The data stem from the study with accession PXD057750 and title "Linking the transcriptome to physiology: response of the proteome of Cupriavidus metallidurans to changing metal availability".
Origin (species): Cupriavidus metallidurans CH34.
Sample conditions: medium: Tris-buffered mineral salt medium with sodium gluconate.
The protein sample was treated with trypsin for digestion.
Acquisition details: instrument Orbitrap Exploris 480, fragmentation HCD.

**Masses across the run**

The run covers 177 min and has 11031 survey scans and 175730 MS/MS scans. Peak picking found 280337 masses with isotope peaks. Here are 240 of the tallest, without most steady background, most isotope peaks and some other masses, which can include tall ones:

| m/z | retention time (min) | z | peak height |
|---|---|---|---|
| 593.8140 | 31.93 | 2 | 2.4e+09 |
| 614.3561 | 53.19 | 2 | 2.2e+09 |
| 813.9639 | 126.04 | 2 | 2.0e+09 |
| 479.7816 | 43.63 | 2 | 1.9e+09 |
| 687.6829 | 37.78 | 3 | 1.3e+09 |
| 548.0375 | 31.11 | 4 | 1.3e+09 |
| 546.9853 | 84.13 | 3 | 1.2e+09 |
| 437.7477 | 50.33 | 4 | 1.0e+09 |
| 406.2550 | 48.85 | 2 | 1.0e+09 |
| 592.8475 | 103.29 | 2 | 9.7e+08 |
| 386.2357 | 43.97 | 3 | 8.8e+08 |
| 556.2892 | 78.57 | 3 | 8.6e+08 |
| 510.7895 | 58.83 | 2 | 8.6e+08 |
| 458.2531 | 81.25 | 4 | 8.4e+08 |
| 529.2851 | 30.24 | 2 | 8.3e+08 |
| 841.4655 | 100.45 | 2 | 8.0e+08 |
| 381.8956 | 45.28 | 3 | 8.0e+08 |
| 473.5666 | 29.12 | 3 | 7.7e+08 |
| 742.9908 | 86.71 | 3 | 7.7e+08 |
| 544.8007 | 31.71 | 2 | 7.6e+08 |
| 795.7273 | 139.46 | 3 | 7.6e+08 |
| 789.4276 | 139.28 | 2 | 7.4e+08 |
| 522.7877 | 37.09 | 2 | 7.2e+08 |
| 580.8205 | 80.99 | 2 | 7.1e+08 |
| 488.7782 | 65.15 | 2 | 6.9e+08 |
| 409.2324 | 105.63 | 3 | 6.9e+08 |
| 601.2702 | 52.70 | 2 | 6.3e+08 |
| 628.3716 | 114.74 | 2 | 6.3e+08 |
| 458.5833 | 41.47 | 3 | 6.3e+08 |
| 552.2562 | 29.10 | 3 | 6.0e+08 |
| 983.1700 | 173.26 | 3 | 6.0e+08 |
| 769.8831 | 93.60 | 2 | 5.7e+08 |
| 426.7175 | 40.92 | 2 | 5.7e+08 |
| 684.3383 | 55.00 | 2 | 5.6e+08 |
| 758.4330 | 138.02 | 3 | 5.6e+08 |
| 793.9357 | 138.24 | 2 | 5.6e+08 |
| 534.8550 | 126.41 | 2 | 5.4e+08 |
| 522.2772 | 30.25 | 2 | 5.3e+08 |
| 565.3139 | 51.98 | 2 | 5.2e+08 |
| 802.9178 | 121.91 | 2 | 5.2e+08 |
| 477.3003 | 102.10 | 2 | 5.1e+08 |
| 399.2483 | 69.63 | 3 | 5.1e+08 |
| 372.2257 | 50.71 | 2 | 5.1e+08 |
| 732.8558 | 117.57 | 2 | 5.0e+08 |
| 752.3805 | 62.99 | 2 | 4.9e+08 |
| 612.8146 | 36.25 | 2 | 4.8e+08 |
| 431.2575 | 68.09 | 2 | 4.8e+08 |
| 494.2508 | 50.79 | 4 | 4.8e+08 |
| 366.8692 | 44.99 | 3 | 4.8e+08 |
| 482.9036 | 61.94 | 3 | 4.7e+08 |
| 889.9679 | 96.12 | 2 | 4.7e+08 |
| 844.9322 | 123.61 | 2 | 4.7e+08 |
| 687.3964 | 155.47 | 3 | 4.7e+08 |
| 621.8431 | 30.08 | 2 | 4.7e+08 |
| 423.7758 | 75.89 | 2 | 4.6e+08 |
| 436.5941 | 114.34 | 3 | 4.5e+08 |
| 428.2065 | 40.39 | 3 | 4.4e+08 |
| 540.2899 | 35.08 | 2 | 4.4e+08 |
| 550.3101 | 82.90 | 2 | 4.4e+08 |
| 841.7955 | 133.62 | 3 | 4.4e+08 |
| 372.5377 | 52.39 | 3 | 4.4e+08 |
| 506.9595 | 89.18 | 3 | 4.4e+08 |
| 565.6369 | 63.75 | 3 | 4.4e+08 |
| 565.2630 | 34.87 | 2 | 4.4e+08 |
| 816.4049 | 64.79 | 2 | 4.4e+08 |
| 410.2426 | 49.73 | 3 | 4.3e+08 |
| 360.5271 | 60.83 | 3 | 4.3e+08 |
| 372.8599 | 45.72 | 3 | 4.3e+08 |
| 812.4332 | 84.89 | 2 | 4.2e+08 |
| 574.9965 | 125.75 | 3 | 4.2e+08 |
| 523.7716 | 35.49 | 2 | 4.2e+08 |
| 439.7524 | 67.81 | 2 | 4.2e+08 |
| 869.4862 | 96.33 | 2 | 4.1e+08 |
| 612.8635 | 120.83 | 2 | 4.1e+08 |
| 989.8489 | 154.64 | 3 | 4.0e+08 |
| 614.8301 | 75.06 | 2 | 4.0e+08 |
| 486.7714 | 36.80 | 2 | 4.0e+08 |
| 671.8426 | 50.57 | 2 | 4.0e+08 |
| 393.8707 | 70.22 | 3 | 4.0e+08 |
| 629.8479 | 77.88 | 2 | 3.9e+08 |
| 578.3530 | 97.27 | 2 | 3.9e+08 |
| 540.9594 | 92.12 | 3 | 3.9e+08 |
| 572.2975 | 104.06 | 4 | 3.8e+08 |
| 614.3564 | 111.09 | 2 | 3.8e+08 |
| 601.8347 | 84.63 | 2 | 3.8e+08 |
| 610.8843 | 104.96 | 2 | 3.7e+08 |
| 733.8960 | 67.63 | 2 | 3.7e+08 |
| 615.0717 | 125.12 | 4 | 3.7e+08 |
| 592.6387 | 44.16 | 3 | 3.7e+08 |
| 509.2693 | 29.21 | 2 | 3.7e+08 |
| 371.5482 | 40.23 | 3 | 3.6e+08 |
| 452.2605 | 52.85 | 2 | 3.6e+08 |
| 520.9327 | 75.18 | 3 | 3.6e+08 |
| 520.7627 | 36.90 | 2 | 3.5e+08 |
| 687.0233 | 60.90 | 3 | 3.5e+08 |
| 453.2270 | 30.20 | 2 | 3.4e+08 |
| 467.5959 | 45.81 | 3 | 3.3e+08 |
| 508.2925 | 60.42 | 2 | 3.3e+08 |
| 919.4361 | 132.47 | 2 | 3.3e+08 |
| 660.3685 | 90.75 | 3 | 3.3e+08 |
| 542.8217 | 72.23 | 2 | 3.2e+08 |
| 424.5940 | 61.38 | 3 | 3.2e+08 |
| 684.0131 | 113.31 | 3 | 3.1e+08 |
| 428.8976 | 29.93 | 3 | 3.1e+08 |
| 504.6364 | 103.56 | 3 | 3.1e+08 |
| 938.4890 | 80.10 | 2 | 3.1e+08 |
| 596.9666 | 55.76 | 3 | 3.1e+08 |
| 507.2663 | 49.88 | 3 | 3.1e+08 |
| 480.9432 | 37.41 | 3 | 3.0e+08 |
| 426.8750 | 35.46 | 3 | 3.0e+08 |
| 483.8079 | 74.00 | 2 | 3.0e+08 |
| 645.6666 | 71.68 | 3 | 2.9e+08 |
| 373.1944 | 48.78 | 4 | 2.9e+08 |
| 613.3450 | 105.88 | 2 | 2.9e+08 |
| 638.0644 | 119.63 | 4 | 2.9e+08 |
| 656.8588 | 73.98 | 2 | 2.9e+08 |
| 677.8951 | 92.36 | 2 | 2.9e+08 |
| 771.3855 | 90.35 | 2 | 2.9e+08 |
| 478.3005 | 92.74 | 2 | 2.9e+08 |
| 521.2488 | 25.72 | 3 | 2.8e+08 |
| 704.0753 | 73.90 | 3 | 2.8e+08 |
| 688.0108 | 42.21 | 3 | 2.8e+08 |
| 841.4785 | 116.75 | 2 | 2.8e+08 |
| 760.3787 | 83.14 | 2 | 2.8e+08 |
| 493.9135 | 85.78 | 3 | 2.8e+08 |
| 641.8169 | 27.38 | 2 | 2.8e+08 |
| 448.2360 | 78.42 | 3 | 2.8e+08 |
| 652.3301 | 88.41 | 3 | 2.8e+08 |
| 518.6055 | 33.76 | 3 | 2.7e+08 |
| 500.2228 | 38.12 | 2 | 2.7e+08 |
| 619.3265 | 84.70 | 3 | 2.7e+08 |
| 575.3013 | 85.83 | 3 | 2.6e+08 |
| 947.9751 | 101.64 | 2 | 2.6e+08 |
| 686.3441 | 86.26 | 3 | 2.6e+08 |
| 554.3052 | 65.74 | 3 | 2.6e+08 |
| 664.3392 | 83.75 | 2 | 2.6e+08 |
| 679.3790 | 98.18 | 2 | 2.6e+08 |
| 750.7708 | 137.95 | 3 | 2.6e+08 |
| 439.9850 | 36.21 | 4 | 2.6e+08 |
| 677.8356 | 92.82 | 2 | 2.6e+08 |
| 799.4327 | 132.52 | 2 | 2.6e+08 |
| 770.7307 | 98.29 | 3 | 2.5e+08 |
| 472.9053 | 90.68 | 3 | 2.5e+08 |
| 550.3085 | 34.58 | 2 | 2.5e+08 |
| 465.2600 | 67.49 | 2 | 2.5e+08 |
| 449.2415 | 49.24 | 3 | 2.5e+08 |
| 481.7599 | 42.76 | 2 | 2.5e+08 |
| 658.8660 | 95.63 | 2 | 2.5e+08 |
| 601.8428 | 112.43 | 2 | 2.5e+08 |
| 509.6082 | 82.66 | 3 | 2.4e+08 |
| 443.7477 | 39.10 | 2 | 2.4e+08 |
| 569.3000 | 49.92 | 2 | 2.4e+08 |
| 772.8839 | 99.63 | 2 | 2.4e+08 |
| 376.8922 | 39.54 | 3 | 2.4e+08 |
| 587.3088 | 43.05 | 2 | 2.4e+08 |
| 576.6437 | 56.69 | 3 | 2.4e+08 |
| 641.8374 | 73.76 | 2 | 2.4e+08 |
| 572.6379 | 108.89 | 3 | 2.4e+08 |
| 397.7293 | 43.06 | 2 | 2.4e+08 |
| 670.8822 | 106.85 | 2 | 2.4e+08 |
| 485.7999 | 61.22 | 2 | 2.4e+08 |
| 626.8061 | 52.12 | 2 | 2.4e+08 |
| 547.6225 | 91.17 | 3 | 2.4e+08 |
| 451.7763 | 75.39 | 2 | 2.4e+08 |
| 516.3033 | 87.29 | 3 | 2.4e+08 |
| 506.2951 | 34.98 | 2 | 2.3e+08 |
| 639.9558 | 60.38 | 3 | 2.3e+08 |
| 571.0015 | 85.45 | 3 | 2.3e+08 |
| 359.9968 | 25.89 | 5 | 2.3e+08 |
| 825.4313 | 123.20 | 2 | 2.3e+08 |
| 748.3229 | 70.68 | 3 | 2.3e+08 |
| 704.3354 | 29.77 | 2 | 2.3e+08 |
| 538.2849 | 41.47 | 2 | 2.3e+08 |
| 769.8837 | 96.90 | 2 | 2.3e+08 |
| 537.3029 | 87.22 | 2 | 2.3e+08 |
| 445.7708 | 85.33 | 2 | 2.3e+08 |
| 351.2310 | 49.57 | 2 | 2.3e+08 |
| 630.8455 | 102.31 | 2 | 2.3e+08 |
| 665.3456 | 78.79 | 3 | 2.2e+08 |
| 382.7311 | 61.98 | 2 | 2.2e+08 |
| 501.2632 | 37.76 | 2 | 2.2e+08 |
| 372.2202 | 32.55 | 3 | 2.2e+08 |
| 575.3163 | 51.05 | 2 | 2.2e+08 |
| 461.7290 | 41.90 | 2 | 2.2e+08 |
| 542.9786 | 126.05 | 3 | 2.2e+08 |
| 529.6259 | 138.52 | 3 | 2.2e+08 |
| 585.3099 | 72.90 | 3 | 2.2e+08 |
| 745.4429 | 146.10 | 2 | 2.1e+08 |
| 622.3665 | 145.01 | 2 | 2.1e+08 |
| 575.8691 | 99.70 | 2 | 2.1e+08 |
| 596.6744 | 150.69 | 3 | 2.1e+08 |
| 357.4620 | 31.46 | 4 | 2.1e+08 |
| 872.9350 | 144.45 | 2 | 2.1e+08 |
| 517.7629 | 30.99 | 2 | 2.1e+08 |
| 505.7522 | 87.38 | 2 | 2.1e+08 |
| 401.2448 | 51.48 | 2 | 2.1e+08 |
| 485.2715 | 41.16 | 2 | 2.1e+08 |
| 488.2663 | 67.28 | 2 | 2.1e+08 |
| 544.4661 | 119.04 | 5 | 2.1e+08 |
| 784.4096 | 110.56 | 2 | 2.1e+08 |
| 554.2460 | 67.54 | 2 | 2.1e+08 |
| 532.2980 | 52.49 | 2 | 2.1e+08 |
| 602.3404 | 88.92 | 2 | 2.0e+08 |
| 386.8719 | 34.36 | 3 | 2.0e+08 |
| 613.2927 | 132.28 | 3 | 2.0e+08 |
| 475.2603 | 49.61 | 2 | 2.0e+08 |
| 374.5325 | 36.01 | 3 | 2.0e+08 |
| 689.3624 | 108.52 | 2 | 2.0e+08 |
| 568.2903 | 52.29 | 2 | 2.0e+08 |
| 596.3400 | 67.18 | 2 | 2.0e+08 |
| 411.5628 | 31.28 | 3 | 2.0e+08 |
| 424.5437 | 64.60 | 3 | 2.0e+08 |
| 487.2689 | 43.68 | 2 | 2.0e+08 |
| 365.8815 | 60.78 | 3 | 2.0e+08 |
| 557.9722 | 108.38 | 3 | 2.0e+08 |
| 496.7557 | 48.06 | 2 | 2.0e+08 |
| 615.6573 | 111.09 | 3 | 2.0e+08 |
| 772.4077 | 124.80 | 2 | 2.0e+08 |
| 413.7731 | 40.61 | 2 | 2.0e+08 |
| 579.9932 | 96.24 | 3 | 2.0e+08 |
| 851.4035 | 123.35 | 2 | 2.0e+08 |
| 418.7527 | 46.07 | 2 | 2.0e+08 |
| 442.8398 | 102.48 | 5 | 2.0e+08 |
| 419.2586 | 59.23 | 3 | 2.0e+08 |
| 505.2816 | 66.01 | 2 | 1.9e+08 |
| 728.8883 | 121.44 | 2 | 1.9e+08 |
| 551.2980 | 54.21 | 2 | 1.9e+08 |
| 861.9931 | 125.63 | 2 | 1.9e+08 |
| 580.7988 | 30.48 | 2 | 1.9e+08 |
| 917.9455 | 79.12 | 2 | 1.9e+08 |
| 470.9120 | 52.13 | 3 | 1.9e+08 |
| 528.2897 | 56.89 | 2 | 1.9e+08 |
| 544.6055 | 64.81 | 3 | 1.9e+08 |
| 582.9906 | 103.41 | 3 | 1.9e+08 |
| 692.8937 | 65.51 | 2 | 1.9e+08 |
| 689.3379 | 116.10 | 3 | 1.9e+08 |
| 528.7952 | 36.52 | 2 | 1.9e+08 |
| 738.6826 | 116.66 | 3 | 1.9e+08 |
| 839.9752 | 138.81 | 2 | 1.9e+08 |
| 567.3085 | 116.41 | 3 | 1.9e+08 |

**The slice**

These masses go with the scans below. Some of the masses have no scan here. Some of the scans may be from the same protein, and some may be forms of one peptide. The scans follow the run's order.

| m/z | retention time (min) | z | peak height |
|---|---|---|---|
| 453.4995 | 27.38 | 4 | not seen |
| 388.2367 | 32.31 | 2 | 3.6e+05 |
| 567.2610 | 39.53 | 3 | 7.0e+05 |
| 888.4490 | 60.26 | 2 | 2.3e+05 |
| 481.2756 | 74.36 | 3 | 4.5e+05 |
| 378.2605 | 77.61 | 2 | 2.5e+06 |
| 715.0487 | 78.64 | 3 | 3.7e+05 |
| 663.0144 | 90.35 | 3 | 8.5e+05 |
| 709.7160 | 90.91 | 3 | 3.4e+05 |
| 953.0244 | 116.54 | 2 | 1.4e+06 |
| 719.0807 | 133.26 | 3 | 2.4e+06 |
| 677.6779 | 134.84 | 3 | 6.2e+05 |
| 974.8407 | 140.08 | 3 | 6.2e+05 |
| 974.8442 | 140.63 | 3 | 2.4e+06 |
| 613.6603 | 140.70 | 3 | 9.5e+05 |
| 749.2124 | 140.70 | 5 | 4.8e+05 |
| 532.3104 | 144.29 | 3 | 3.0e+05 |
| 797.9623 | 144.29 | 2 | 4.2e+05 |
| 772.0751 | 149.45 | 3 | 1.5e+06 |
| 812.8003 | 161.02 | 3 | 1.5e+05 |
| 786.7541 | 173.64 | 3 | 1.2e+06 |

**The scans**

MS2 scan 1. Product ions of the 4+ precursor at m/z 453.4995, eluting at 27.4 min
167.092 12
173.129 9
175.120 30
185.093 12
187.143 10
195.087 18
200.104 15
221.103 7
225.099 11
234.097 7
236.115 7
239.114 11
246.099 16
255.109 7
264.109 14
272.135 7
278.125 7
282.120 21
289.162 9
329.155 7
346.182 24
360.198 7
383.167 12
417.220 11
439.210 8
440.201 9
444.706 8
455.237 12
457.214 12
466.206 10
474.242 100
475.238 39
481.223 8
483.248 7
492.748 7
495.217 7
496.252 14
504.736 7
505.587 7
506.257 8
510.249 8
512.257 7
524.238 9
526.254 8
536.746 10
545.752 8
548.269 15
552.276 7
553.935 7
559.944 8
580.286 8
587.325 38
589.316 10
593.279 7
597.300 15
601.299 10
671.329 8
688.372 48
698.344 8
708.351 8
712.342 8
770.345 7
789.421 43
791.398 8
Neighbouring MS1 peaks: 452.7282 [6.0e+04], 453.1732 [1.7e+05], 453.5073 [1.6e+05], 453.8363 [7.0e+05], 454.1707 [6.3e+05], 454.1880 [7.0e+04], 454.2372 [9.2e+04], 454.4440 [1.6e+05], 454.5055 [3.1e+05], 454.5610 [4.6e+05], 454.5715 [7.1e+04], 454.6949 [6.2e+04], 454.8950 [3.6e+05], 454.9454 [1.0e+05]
Marked peaks: no assignments
Sequences that fit: none found
Seems to contain ions of: IGSHTTVEGHTTIGAGNR (4+), giving 175.120 y(1)+; 289.162 y(2)+; 346.182 y(3)+; 417.220 y(4)+; 474.242 y(5)+; 496.252 b(5)+; 587.325 y(6)+; 597.300 b(6)+; 688.372 y(7)+; 789.421 y(8)+

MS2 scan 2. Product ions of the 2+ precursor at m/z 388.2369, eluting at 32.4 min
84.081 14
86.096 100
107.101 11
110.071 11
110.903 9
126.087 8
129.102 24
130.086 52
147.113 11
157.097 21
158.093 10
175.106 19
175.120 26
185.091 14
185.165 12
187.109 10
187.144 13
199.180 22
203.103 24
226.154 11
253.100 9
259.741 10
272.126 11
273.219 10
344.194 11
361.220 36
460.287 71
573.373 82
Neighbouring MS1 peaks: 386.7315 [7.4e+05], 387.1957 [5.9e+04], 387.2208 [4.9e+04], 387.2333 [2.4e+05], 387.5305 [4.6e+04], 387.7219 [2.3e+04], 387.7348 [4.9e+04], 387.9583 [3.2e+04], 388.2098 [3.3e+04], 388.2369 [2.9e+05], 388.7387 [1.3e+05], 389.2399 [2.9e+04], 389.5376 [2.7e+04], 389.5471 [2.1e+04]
Marked peaks: 175.120 y(1)+; 361.220 y(3)+; 460.287 y(4)+; 573.373 y(5)+; 203.103 b(2)+; 158.093 y(1)-NH3+; 344.194 y(3)-NH3+; 185.091 b(2)-H2O+; 175.106 a(2)+; 187.109 internal VS; 86.096 imm(L/I)
Sequences that fit:
1. TTIVSVR (0.98)

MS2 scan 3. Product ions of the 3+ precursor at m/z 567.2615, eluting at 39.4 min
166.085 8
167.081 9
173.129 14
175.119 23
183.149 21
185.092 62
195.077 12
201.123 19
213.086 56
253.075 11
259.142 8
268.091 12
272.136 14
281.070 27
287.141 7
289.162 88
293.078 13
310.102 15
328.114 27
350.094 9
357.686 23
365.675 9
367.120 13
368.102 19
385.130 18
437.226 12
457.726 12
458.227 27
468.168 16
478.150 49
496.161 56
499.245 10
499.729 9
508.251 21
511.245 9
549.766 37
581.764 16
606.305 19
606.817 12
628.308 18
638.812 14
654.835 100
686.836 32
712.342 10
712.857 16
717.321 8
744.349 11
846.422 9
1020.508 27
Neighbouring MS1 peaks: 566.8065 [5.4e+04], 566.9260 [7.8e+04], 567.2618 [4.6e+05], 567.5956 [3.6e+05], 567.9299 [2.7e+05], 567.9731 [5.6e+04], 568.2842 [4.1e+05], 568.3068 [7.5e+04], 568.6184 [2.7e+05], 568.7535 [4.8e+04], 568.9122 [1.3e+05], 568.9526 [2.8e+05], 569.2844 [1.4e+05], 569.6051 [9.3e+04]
Marked peaks: 175.119 y(1)+; 289.162 y(2)+; 357.686 y(6)++; 457.726 y(8)++; 508.251 y(9)++; 581.764 y(10)++; 686.836 y(12)++; 458.227 y(12)+++; 744.349 y(13)++; 213.086 b(2)+; 328.114 b(3)+; 272.136 y(2)-NH3+; 499.245 y(9)-H2O++; 549.766 y(10)-CH4SO++; 654.835 y(12)-CH4SO++; 195.077 b(2)-H2O+; 310.102 b(3)-H2O+; 185.092 a(2)+
Sequences that fit:
1. DPDPLM(+15.99)TAEGRPDNR (0.99)

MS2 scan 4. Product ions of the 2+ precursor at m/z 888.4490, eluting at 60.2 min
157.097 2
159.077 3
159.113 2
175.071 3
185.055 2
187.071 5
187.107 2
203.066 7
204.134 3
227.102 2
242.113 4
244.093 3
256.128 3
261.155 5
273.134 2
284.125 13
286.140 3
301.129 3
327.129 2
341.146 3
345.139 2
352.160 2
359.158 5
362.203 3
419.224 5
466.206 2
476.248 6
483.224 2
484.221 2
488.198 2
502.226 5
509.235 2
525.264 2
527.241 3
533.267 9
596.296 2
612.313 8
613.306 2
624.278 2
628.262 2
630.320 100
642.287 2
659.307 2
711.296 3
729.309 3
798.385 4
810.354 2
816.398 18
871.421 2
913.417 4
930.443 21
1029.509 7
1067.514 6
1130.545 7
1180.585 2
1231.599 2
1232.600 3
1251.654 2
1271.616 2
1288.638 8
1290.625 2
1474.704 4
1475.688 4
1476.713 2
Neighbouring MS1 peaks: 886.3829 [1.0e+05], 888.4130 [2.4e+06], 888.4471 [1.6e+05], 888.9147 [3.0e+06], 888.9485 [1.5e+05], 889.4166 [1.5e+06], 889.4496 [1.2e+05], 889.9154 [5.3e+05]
Marked peaks: 1067.514 y(12)+; 1180.585 y(13)+; 1251.654 y(14)+; 227.102 b(2)+; 284.125 b(3)+; 341.146 b(4)+; 525.264 b(6)+; 596.296 b(7)+; 256.128 a(3)+
Sequences that fit:
1. PEGGIAAIGSGGAYAQSAAK (0.55)

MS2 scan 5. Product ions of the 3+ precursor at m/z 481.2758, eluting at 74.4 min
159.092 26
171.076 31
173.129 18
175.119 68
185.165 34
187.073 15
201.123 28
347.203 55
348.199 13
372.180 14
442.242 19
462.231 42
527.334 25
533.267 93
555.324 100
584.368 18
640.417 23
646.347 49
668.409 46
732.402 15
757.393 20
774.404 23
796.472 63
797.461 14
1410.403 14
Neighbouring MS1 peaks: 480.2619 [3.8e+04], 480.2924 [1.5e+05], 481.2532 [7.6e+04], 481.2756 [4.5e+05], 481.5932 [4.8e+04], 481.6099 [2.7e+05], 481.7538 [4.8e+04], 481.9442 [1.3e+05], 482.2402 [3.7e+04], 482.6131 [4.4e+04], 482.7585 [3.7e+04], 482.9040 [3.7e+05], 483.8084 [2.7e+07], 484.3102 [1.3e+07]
Marked peaks: 175.119 y(1)+; 347.203 y(3)+; 462.231 y(4)+; 533.267 y(5)+; 646.347 y(6)+; 774.404 y(7)+; 442.242 b(4)+; 555.324 b(5)+; 668.409 b(6)+; 796.472 b(7)+; 527.334 a(5)+; 640.417 a(6)+; 187.073 internal DA
Sequences that fit:
1. VRDALLQIADATR (0.99)

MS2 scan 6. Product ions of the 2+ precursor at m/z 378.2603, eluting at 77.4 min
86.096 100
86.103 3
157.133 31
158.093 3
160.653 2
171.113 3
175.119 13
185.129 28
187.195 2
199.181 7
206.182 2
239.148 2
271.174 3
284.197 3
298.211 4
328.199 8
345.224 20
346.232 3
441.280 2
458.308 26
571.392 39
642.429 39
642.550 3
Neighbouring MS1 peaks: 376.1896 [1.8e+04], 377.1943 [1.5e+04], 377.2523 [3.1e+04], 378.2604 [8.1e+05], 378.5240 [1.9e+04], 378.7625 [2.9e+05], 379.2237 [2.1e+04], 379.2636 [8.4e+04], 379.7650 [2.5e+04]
Marked peaks: 175.119 y(1)+; 345.224 y(3)+; 458.308 y(4)+; 571.392 y(5)+; 642.429 y(6)+; 185.129 b(2)+; 298.211 b(3)+; 158.093 y(1)-NH3+; 271.174 y(2)-NH3+; 328.199 y(3)-NH3+; 441.280 y(4)-NH3+; 157.133 a(2)+; 171.113 internal IG; 284.197 internal LIG; 86.096 imm(L/I)
Sequences that fit:
1. IALIGLR (0.95)

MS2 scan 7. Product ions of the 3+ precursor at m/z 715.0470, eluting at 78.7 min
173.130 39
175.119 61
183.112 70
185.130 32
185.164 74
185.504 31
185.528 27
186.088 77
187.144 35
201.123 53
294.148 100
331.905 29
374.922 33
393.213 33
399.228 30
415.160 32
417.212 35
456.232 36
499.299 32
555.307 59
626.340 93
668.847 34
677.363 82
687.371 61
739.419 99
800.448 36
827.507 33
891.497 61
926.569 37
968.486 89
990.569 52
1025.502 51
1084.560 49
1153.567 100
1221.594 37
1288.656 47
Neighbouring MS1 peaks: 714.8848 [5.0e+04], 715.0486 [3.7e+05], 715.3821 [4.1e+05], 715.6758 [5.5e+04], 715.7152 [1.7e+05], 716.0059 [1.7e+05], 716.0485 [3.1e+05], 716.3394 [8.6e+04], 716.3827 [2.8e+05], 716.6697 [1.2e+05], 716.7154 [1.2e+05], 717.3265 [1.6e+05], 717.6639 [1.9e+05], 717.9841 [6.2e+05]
Marked peaks: 294.148 y(2)+; 393.213 y(3)+; 677.363 y(6)+; 891.497 y(8)+; 990.569 y(9)+; 456.232 b(4)+; 555.307 b(5)+; 626.340 b(6)+; 739.419 b(7)+; 968.486 b(10)+; 1025.502 b(11)+; 1153.567 b(12)+; 926.569 y(9)-CH4SO+; 668.847 b(14)-NH3++; 173.130 internal VT-CO; 183.112 internal VT-H2O; 185.130 internal AL; 186.088 internal GQ; 201.123 internal VT
Sequences that fit:
1. RGNQVALGGDGQVTLGNIVM(+15.99)K (0.99)

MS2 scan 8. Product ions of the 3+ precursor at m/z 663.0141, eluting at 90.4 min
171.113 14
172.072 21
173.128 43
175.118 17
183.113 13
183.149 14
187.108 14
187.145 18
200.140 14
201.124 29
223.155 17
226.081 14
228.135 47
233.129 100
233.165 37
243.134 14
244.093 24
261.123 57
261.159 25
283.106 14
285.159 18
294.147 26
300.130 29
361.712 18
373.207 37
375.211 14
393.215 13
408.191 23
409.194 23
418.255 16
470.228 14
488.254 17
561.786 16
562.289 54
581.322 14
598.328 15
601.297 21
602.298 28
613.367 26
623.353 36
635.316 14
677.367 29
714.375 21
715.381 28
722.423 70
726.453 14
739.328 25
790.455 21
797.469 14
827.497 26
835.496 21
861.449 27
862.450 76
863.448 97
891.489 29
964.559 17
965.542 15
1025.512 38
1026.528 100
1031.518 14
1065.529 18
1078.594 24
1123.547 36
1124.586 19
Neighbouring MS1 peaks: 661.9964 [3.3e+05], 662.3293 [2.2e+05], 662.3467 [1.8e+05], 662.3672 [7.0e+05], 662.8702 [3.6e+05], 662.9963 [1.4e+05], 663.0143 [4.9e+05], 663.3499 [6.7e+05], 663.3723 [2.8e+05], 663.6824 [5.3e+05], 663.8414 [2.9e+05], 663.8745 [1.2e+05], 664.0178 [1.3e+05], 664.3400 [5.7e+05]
Compared with scan 7, this peptide measures about 156.10 Da lighter. Recurring here: that scan's y(2)+, y(3)+, y(6)+ and y(8)+. Moved by the same mass: that scan's b(4)+ to 300.130 (b(3)+ here).
Marked peaks: 294.147 y(2)+; 393.215 y(3)+; 677.367 y(6)+; 790.455 y(7)+; 891.489 y(8)+; 172.072 b(2)+; 300.130 b(3)+; 470.228 b(5)+; 613.367 y(6)-CH4SO+; 726.453 y(7)-CH4SO+; 827.497 y(8)-CH4SO+; 283.106 b(3)-NH3+
Sequences that fit:
1. GNQVALGGDGQVTLGNIVM(+15.99)K (0.90)

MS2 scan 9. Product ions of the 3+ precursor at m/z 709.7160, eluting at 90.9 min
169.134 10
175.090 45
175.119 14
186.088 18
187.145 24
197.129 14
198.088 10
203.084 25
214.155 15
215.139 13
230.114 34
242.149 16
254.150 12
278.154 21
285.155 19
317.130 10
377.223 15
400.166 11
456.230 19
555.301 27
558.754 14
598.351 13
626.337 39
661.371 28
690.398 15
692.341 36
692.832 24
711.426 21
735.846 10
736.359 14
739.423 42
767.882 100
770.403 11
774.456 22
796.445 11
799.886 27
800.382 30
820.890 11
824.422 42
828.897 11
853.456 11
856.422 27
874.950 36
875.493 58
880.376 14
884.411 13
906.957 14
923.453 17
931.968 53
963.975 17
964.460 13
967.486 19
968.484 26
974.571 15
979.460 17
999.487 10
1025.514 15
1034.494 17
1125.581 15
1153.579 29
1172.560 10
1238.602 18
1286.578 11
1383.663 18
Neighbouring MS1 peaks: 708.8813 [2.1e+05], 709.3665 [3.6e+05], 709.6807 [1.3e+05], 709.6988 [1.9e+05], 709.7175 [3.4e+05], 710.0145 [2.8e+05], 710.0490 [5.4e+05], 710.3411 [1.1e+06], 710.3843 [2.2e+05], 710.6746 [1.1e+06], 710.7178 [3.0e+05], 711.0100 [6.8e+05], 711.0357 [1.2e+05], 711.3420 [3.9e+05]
Against scan 7, the neutral mass is about 15.99 Da lighter. Shared peaks include scan 7's b(4)+, b(5)+, b(6)+, b(7)+, b(10)+, b(11)+ and b(12)+. Shifted by that mass: scan 7's y(2)+ to 278.154, y(3)+ to 377.223, y(6)+ to 661.371, y(9)+ to 974.571.
Marked peaks: 278.154 y(2)+; 377.223 y(3)+; 661.371 y(6)+; 774.456 y(7)+; 974.571 y(9)+; 456.230 b(4)+; 555.301 b(5)+; 626.337 b(6)+; 739.423 b(7)+; 796.445 b(8)+; 968.484 b(10)+; 1025.514 b(11)+; 1153.579 b(12)+; 711.426 a(7)+; 1125.581 a(12)+; 242.149 internal ALG; 285.155 internal GQV
Sequences that fit:
1. RGNQVALGGDGQVTLGNIVMK (0.99)

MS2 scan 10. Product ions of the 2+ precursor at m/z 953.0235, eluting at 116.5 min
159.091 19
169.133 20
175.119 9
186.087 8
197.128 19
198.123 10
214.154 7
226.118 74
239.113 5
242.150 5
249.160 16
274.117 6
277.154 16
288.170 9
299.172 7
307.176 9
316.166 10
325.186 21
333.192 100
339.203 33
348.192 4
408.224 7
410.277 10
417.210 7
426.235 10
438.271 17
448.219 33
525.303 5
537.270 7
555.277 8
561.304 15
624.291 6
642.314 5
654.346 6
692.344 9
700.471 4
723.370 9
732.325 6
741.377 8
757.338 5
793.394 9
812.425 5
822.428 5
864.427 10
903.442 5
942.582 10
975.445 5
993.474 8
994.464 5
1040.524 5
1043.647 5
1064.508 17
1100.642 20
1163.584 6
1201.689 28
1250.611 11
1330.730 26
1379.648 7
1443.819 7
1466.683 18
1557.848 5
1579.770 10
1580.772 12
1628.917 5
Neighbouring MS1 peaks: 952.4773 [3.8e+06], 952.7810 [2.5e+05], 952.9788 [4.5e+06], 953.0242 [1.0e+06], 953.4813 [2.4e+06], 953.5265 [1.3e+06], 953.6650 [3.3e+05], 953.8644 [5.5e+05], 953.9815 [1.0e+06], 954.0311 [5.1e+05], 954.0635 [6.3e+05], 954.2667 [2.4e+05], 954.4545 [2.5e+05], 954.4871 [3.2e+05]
Marked peaks: 175.119 y(1)+; 700.471 y(6)+; 942.582 y(9)+; 1100.642 y(11)+; 1201.689 y(12)+; 1330.730 y(13)+; 1443.819 y(14)+; 1557.848 y(15)+; 277.154 b(2)+; 348.192 b(3)+; 249.160 a(2)+
Sequences that fit:
1. YLANLETGTGNASVLLLR (0.99)

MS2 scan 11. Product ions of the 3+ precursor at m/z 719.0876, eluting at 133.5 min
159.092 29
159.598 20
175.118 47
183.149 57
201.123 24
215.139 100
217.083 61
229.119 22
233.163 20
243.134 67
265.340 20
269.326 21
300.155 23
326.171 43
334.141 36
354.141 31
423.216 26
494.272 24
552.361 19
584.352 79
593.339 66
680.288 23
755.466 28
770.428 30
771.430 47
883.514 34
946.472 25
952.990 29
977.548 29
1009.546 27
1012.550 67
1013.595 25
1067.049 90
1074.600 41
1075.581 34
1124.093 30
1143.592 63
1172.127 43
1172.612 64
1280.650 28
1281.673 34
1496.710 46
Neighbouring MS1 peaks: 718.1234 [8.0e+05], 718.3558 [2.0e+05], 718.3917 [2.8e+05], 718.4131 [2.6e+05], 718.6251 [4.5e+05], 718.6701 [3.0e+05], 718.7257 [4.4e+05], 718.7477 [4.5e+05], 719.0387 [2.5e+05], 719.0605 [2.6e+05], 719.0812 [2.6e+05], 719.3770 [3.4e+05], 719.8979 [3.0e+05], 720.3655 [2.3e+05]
Marked peaks: no assignments
Sequences that fit: unknown
Seems to contain ions of: IEGFIVSEHMELWPQALR (3+), giving 175.118 y(1)+; 243.134 b(2)+; 300.155 b(3)+; 584.352 y(5)+; 770.428 y(6)+; 883.514 y(7)+; 1143.592 y(9)+; 1280.650 y(10)+

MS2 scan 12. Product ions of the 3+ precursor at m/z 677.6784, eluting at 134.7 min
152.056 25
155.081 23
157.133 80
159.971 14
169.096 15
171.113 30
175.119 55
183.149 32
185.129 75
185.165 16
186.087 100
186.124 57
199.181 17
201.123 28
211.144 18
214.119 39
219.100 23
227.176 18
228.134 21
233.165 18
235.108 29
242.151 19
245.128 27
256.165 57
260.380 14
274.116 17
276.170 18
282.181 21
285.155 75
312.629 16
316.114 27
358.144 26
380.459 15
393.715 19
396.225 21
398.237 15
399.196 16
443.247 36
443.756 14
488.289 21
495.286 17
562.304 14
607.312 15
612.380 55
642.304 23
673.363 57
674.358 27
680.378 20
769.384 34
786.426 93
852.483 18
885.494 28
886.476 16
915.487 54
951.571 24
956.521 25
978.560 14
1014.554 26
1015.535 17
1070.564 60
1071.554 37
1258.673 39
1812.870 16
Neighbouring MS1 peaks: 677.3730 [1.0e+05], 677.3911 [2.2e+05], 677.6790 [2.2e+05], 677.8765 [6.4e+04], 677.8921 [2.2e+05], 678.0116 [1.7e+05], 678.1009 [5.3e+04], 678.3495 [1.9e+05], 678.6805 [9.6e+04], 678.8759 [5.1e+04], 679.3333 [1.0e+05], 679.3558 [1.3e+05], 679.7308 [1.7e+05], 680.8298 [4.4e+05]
Marked peaks: 175.119 y(1)+; 488.289 y(4)+; 673.363 y(6)+; 915.487 y(8)+; 1014.554 y(9)+; 1258.673 y(11)+; 185.129 b(2)+; 256.165 b(3)+; 398.237 b(5)+; 642.304 b(7)+; 157.133 a(2)+; 214.119 internal AAA; 316.114 internal AED
Sequences that fit:
1. ALAAAEDMPFVELNAAIER (0.99)

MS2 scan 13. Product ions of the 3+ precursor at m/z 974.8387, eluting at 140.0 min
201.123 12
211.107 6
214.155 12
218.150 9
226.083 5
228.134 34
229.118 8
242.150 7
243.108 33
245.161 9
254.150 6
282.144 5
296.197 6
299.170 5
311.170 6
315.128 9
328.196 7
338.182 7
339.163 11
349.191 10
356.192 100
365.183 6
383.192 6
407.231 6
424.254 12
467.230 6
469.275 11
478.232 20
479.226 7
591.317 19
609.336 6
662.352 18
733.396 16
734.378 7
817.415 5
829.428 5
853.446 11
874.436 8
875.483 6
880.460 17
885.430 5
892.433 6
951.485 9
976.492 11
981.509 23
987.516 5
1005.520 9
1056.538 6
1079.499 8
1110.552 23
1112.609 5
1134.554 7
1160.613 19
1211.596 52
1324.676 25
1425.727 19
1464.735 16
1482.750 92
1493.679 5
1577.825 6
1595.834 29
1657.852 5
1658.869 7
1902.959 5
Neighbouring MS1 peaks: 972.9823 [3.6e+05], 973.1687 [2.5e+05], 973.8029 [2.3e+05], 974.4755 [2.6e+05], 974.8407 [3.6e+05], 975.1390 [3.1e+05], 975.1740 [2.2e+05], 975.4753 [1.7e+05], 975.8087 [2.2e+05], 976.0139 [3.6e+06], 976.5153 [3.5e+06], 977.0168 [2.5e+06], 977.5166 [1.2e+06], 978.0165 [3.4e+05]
Marked peaks: 885.430 y(10)+; 1079.499 y(12)+; 1493.679 y(16)+; 951.485 y(20)++; 1056.538 y(22)++; 228.134 b(2)+; 299.170 b(3)+; 211.107 b(2)-NH3+; 282.144 b(3)-NH3+; 467.230 b(5)-NH3+
Sequences that fit:
1. QVANALDVPLPVVLAEVDGHADAGGAGNPR (0.60)

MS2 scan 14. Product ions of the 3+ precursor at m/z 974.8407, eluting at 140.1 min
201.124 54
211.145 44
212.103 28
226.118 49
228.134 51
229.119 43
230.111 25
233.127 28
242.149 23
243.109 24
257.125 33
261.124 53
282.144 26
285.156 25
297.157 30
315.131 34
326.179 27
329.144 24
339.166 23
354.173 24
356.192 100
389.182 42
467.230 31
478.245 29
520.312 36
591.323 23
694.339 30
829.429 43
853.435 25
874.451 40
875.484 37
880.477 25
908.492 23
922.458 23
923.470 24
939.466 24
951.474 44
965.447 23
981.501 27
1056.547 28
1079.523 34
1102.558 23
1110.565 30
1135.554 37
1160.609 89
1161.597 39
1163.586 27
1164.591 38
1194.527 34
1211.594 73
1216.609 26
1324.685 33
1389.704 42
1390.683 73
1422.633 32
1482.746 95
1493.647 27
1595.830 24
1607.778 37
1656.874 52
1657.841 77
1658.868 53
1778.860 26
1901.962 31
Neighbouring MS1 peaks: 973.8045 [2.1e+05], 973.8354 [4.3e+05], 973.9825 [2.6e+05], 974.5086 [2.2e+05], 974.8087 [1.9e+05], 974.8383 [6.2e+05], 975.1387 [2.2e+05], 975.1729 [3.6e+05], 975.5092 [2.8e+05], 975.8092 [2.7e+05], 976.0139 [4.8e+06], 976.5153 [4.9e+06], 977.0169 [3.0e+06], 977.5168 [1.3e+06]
Marked peaks: 1194.527 y(13)+; 1422.633 y(15)+; 1901.962 y(20)+; 951.474 y(20)++; 1056.547 y(22)++; 1163.586 y(24)++; 228.134 b(2)+; 908.492 b(9)+; 282.144 b(3)-NH3+; 467.230 b(5)-NH3+; 694.339 b(7)-H2O+
Sequences that fit:
1. QVANALDVPLPVVLAEVDGHADAGGAGNPR (0.90)

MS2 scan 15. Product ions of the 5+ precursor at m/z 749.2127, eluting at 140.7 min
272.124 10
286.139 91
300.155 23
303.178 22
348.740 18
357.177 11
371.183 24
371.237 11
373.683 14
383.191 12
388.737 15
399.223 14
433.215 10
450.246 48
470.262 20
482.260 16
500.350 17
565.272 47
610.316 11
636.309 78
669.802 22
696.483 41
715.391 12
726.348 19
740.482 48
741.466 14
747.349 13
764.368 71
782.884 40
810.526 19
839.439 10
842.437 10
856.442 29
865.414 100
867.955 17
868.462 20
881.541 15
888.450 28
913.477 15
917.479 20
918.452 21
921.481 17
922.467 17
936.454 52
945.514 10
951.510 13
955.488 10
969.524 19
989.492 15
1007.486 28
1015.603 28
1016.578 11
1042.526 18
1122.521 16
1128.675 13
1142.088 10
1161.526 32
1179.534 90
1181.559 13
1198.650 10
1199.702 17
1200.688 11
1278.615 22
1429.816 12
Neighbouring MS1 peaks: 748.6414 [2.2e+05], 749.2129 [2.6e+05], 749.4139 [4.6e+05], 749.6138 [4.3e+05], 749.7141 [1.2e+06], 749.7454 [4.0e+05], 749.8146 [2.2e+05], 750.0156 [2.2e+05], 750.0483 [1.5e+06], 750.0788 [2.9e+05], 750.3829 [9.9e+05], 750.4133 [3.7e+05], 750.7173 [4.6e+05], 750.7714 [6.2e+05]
Marked peaks: 500.350 y(4)+; 696.483 y(6)+; 348.740 y(6)++; 810.526 y(7)+; 881.541 y(8)+; 1016.578 y(30)+++; 669.802 b(13)++; 726.348 b(14)++; 782.884 b(15)++; 888.450 b(27)+++; 921.481 b(28)+++; 936.454 b(19)-NH3++; 1007.486 b(21)-NH3++; 300.155 internal ADI; 383.191 internal PGLD; 482.260 internal PGLDV
Sequences that fit:
1. KPDAGEPADRDADILPLGGAALHPGLDVVANPVLLVR (0.90)
Probable second peptide in the scan: VDALAGTLDLVGDAATQADFAGR (3+), giving 286.139 b(3)+; 303.178 y(3)+; 399.223 b(4)+; 450.246 y(4)+; 470.262 b(5)+; 565.272 y(5)+; 636.309 y(6)+; 764.368 y(7)+; 856.442 b(9)+; 865.414 y(8)+; 969.524 b(10)+; 1122.521 y(11)+; 1278.615 y(13)+

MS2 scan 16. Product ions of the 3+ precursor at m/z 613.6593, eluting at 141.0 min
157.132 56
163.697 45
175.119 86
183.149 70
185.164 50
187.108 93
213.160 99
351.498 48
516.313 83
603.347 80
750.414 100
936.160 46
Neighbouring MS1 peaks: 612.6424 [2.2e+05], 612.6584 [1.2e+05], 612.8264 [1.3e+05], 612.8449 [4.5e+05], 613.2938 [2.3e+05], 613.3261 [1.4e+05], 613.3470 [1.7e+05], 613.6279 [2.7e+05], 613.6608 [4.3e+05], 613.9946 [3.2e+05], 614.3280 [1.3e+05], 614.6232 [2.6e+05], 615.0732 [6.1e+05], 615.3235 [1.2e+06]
Marked peaks: 175.119 y(1)+; 603.347 y(5)+; 750.414 y(6)+; 213.160 b(2)+; 516.313 b(5)+; 185.164 a(2)+
Sequences that fit:
1. VLVGFAGSTADAFSLLDR (0.90)

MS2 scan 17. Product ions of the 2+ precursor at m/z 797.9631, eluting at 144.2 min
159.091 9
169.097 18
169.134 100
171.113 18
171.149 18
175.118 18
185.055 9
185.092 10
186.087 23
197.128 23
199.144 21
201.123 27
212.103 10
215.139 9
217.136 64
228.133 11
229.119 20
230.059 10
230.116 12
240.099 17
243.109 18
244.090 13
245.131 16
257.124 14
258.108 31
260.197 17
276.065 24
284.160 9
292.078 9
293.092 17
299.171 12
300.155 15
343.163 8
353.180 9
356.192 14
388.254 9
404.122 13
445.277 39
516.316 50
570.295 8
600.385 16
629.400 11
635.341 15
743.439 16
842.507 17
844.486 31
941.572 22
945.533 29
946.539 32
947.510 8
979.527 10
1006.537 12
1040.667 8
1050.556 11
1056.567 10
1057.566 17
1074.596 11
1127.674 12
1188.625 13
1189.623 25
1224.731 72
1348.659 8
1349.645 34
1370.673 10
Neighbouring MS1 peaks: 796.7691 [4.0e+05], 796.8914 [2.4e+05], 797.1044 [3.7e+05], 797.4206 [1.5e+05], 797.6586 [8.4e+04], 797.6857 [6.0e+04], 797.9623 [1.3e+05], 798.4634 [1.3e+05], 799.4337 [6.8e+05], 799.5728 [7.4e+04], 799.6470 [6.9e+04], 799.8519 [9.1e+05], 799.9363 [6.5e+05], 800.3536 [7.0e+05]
Marked peaks: 175.118 y(1)+; 600.385 y(6)+; 842.507 y(8)+; 941.572 y(9)+; 1127.674 y(11)+; 1224.731 y(12)+; 258.108 b(2)+; 240.099 b(2)-H2O+; 353.180 b(3)-H2O+; 230.116 a(2)+
Sequences that fit:
1. EQLPSVVLEGLLAAR (0.99)

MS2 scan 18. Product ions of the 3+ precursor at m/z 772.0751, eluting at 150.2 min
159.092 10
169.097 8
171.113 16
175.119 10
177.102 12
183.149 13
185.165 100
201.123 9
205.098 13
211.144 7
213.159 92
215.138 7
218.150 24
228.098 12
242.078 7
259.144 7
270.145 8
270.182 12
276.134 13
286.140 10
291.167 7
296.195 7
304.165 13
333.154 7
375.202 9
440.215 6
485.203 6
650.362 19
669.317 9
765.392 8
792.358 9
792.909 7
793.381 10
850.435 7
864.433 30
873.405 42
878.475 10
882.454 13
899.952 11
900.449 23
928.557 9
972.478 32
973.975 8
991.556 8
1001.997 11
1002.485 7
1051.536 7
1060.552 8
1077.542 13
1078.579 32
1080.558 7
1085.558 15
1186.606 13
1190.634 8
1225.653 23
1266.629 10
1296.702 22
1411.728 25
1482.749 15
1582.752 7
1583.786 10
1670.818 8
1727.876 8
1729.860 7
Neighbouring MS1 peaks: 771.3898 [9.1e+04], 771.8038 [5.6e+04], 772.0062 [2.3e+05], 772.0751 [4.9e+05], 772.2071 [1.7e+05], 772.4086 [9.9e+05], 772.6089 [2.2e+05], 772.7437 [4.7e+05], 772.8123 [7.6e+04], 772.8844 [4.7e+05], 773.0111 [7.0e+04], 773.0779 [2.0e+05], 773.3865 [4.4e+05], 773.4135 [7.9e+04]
Compared with scan 16, the neutral mass is about 475.25 Da heavier. Recurring here: that scan's b(2)+. Shifted by that mass: scan 16's y(1)+ to 650.362 (y(5)+ here), y(5)+ to 1078.579 (y(9)+ here), y(6)+ to 1225.653 (y(10)+ here).
Marked peaks: 218.150 y(2)+; 650.362 y(5)+; 765.392 y(6)+; 878.475 y(7)+; 991.556 y(8)+; 1078.579 y(9)+; 1225.653 y(10)+; 1296.702 y(11)+; 1411.728 y(12)+; 1482.749 y(13)+; 1583.786 y(14)+; 1670.818 y(15)+; 1727.876 y(16)+; 864.433 y(16)++; 899.952 y(17)++; 1001.997 y(19)++; 1051.536 y(20)++; 213.159 b(2)+; 201.123 y(2)-NH3+; 185.165 a(2)+; 177.102 internal GF-CO; 205.098 internal GF; 270.182 internal LVG; 276.134 internal GFA; 304.165 internal VGF; 333.154 internal GFAG; 375.202 internal VGFA; 900.449 y(17)++ 13C
Sequences that fit:
1. VLVGFAGSTADAFSLLDRFEAK (0.99)

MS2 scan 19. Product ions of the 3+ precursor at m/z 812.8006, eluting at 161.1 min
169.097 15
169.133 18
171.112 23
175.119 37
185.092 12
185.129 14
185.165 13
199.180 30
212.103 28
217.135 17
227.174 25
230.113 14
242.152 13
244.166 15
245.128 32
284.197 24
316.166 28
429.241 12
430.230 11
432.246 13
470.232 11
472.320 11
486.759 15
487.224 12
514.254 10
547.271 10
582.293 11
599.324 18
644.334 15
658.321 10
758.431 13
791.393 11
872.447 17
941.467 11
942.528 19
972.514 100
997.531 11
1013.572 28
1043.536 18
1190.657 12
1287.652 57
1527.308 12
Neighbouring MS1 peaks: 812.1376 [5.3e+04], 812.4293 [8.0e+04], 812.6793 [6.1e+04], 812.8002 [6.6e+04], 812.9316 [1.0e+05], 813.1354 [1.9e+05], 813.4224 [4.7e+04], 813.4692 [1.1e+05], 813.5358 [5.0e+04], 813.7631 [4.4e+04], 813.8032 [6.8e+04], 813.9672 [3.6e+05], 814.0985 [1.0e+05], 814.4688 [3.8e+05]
Marked peaks: 175.119 y(1)+; 472.320 y(4)+; 942.528 y(9)+; 1013.572 y(10)+; 171.112 b(2)+; 284.197 b(3)+
Sequences that fit:
1. GLLLQDSSLLLQAAAEGQGVALIR (0.90)

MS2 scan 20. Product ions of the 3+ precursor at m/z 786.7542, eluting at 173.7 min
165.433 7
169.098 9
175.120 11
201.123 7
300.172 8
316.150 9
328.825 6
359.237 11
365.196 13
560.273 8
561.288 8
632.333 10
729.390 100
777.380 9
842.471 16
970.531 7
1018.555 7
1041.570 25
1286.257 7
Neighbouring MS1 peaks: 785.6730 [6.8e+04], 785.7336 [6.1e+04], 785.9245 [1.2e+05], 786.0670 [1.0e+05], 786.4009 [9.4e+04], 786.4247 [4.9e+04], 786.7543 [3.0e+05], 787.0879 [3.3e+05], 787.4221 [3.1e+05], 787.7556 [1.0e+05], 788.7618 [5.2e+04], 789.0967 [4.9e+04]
Marked peaks: 175.120 y(1)+; 359.237 y(3)+; 561.288 y(5)+; 632.333 y(6)+; 729.390 y(7)+; 365.196 y(7)++; 842.471 y(8)+; 970.531 y(9)+; 1041.570 y(10)+; 777.380 b(7)+; 169.098 internal PA; 300.172 internal WL; 316.150 internal SDL
Sequences that fit:
1. ATEFSQLIQWLAQLPASDLAR (0.90)

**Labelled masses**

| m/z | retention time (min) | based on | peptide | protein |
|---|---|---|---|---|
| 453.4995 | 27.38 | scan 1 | unknown | - |
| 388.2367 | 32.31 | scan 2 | TTIVSVR | hslV |
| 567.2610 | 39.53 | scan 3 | DPDPLM(+15.99)TAEGRPDNR | bzdR |
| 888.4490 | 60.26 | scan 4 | PEGGIAAIGSGGAYAQSAAK (uncertain) | hslV, if the peptide is right |
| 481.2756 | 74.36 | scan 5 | VRDALLQIADATR | gcvA |
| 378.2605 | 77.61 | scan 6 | IALIGLR | bzdR |
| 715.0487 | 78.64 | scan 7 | RGNQVALGGDGQVTLGNIVM(+15.99)K | hslV |
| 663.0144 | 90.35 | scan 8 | GNQVALGGDGQVTLGNIVM(+15.99)K | hslV |
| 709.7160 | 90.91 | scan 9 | RGNQVALGGDGQVTLGNIVMK | hslV |
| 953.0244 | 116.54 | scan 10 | YLANLETGTGNASVLLLR | bzdR |
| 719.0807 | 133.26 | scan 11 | unknown | - |
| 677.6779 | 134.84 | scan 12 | ALAAAEDMPFVELNAAIER | bzdR |
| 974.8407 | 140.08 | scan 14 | QVANALDVPLPVVLAEVDGHADAGGAGNPR | bzdR |
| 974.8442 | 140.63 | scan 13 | QVANALDVPLPVVLAEVDGHADAGGAGNPR (uncertain) | bzdR, if the peptide is right |
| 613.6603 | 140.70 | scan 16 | VLVGFAGSTADAFSLLDR | hslV |
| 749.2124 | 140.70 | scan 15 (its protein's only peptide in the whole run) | KPDAGEPADRDADILPLGGAALHPGLDVVANPVLLVR | glnL (rests on one peptide) |
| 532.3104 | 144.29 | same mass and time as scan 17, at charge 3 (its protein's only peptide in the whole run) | EQLPSVVLEGLLAAR | Nitroreductase (Q1LBT4) (rests on one peptide) |
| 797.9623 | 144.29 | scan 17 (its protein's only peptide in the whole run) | EQLPSVVLEGLLAAR | Nitroreductase (Q1LBT4) (rests on one peptide) |
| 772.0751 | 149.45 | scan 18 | VLVGFAGSTADAFSLLDRFEAK | hslV |
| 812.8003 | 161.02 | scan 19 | GLLLQDSSLLLQAAAEGQGVALIR | gcvA |
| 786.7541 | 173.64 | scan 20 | ATEFSQLIQWLAQLPASDLAR | bzdR |

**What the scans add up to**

- Scans 2, 7, 8, 9, 16 and 18: 5 peptides of ATP-dependent protease subunit HslV (hslV, Q1LS59). These scans cover residues 7-34 and 48-69 of its 178 residues. Scan 4 may belong here too.
- Scans 3, 6, 10, 12, 14 and 20: 6 peptides of Shikimate kinase (bzdR, Q1LP17). These scans cover residues 4-18, 58-126, 148-154 and 164-182 of its 316 residues. Scan 13 may belong here too.
- Scans 5 and 19: 2 peptides of DNA-binding transcriptional dual regulator, LysR family (gcvA, Q1LSD2). These scans cover residues 69-81 and 211-234 of its 297 residues.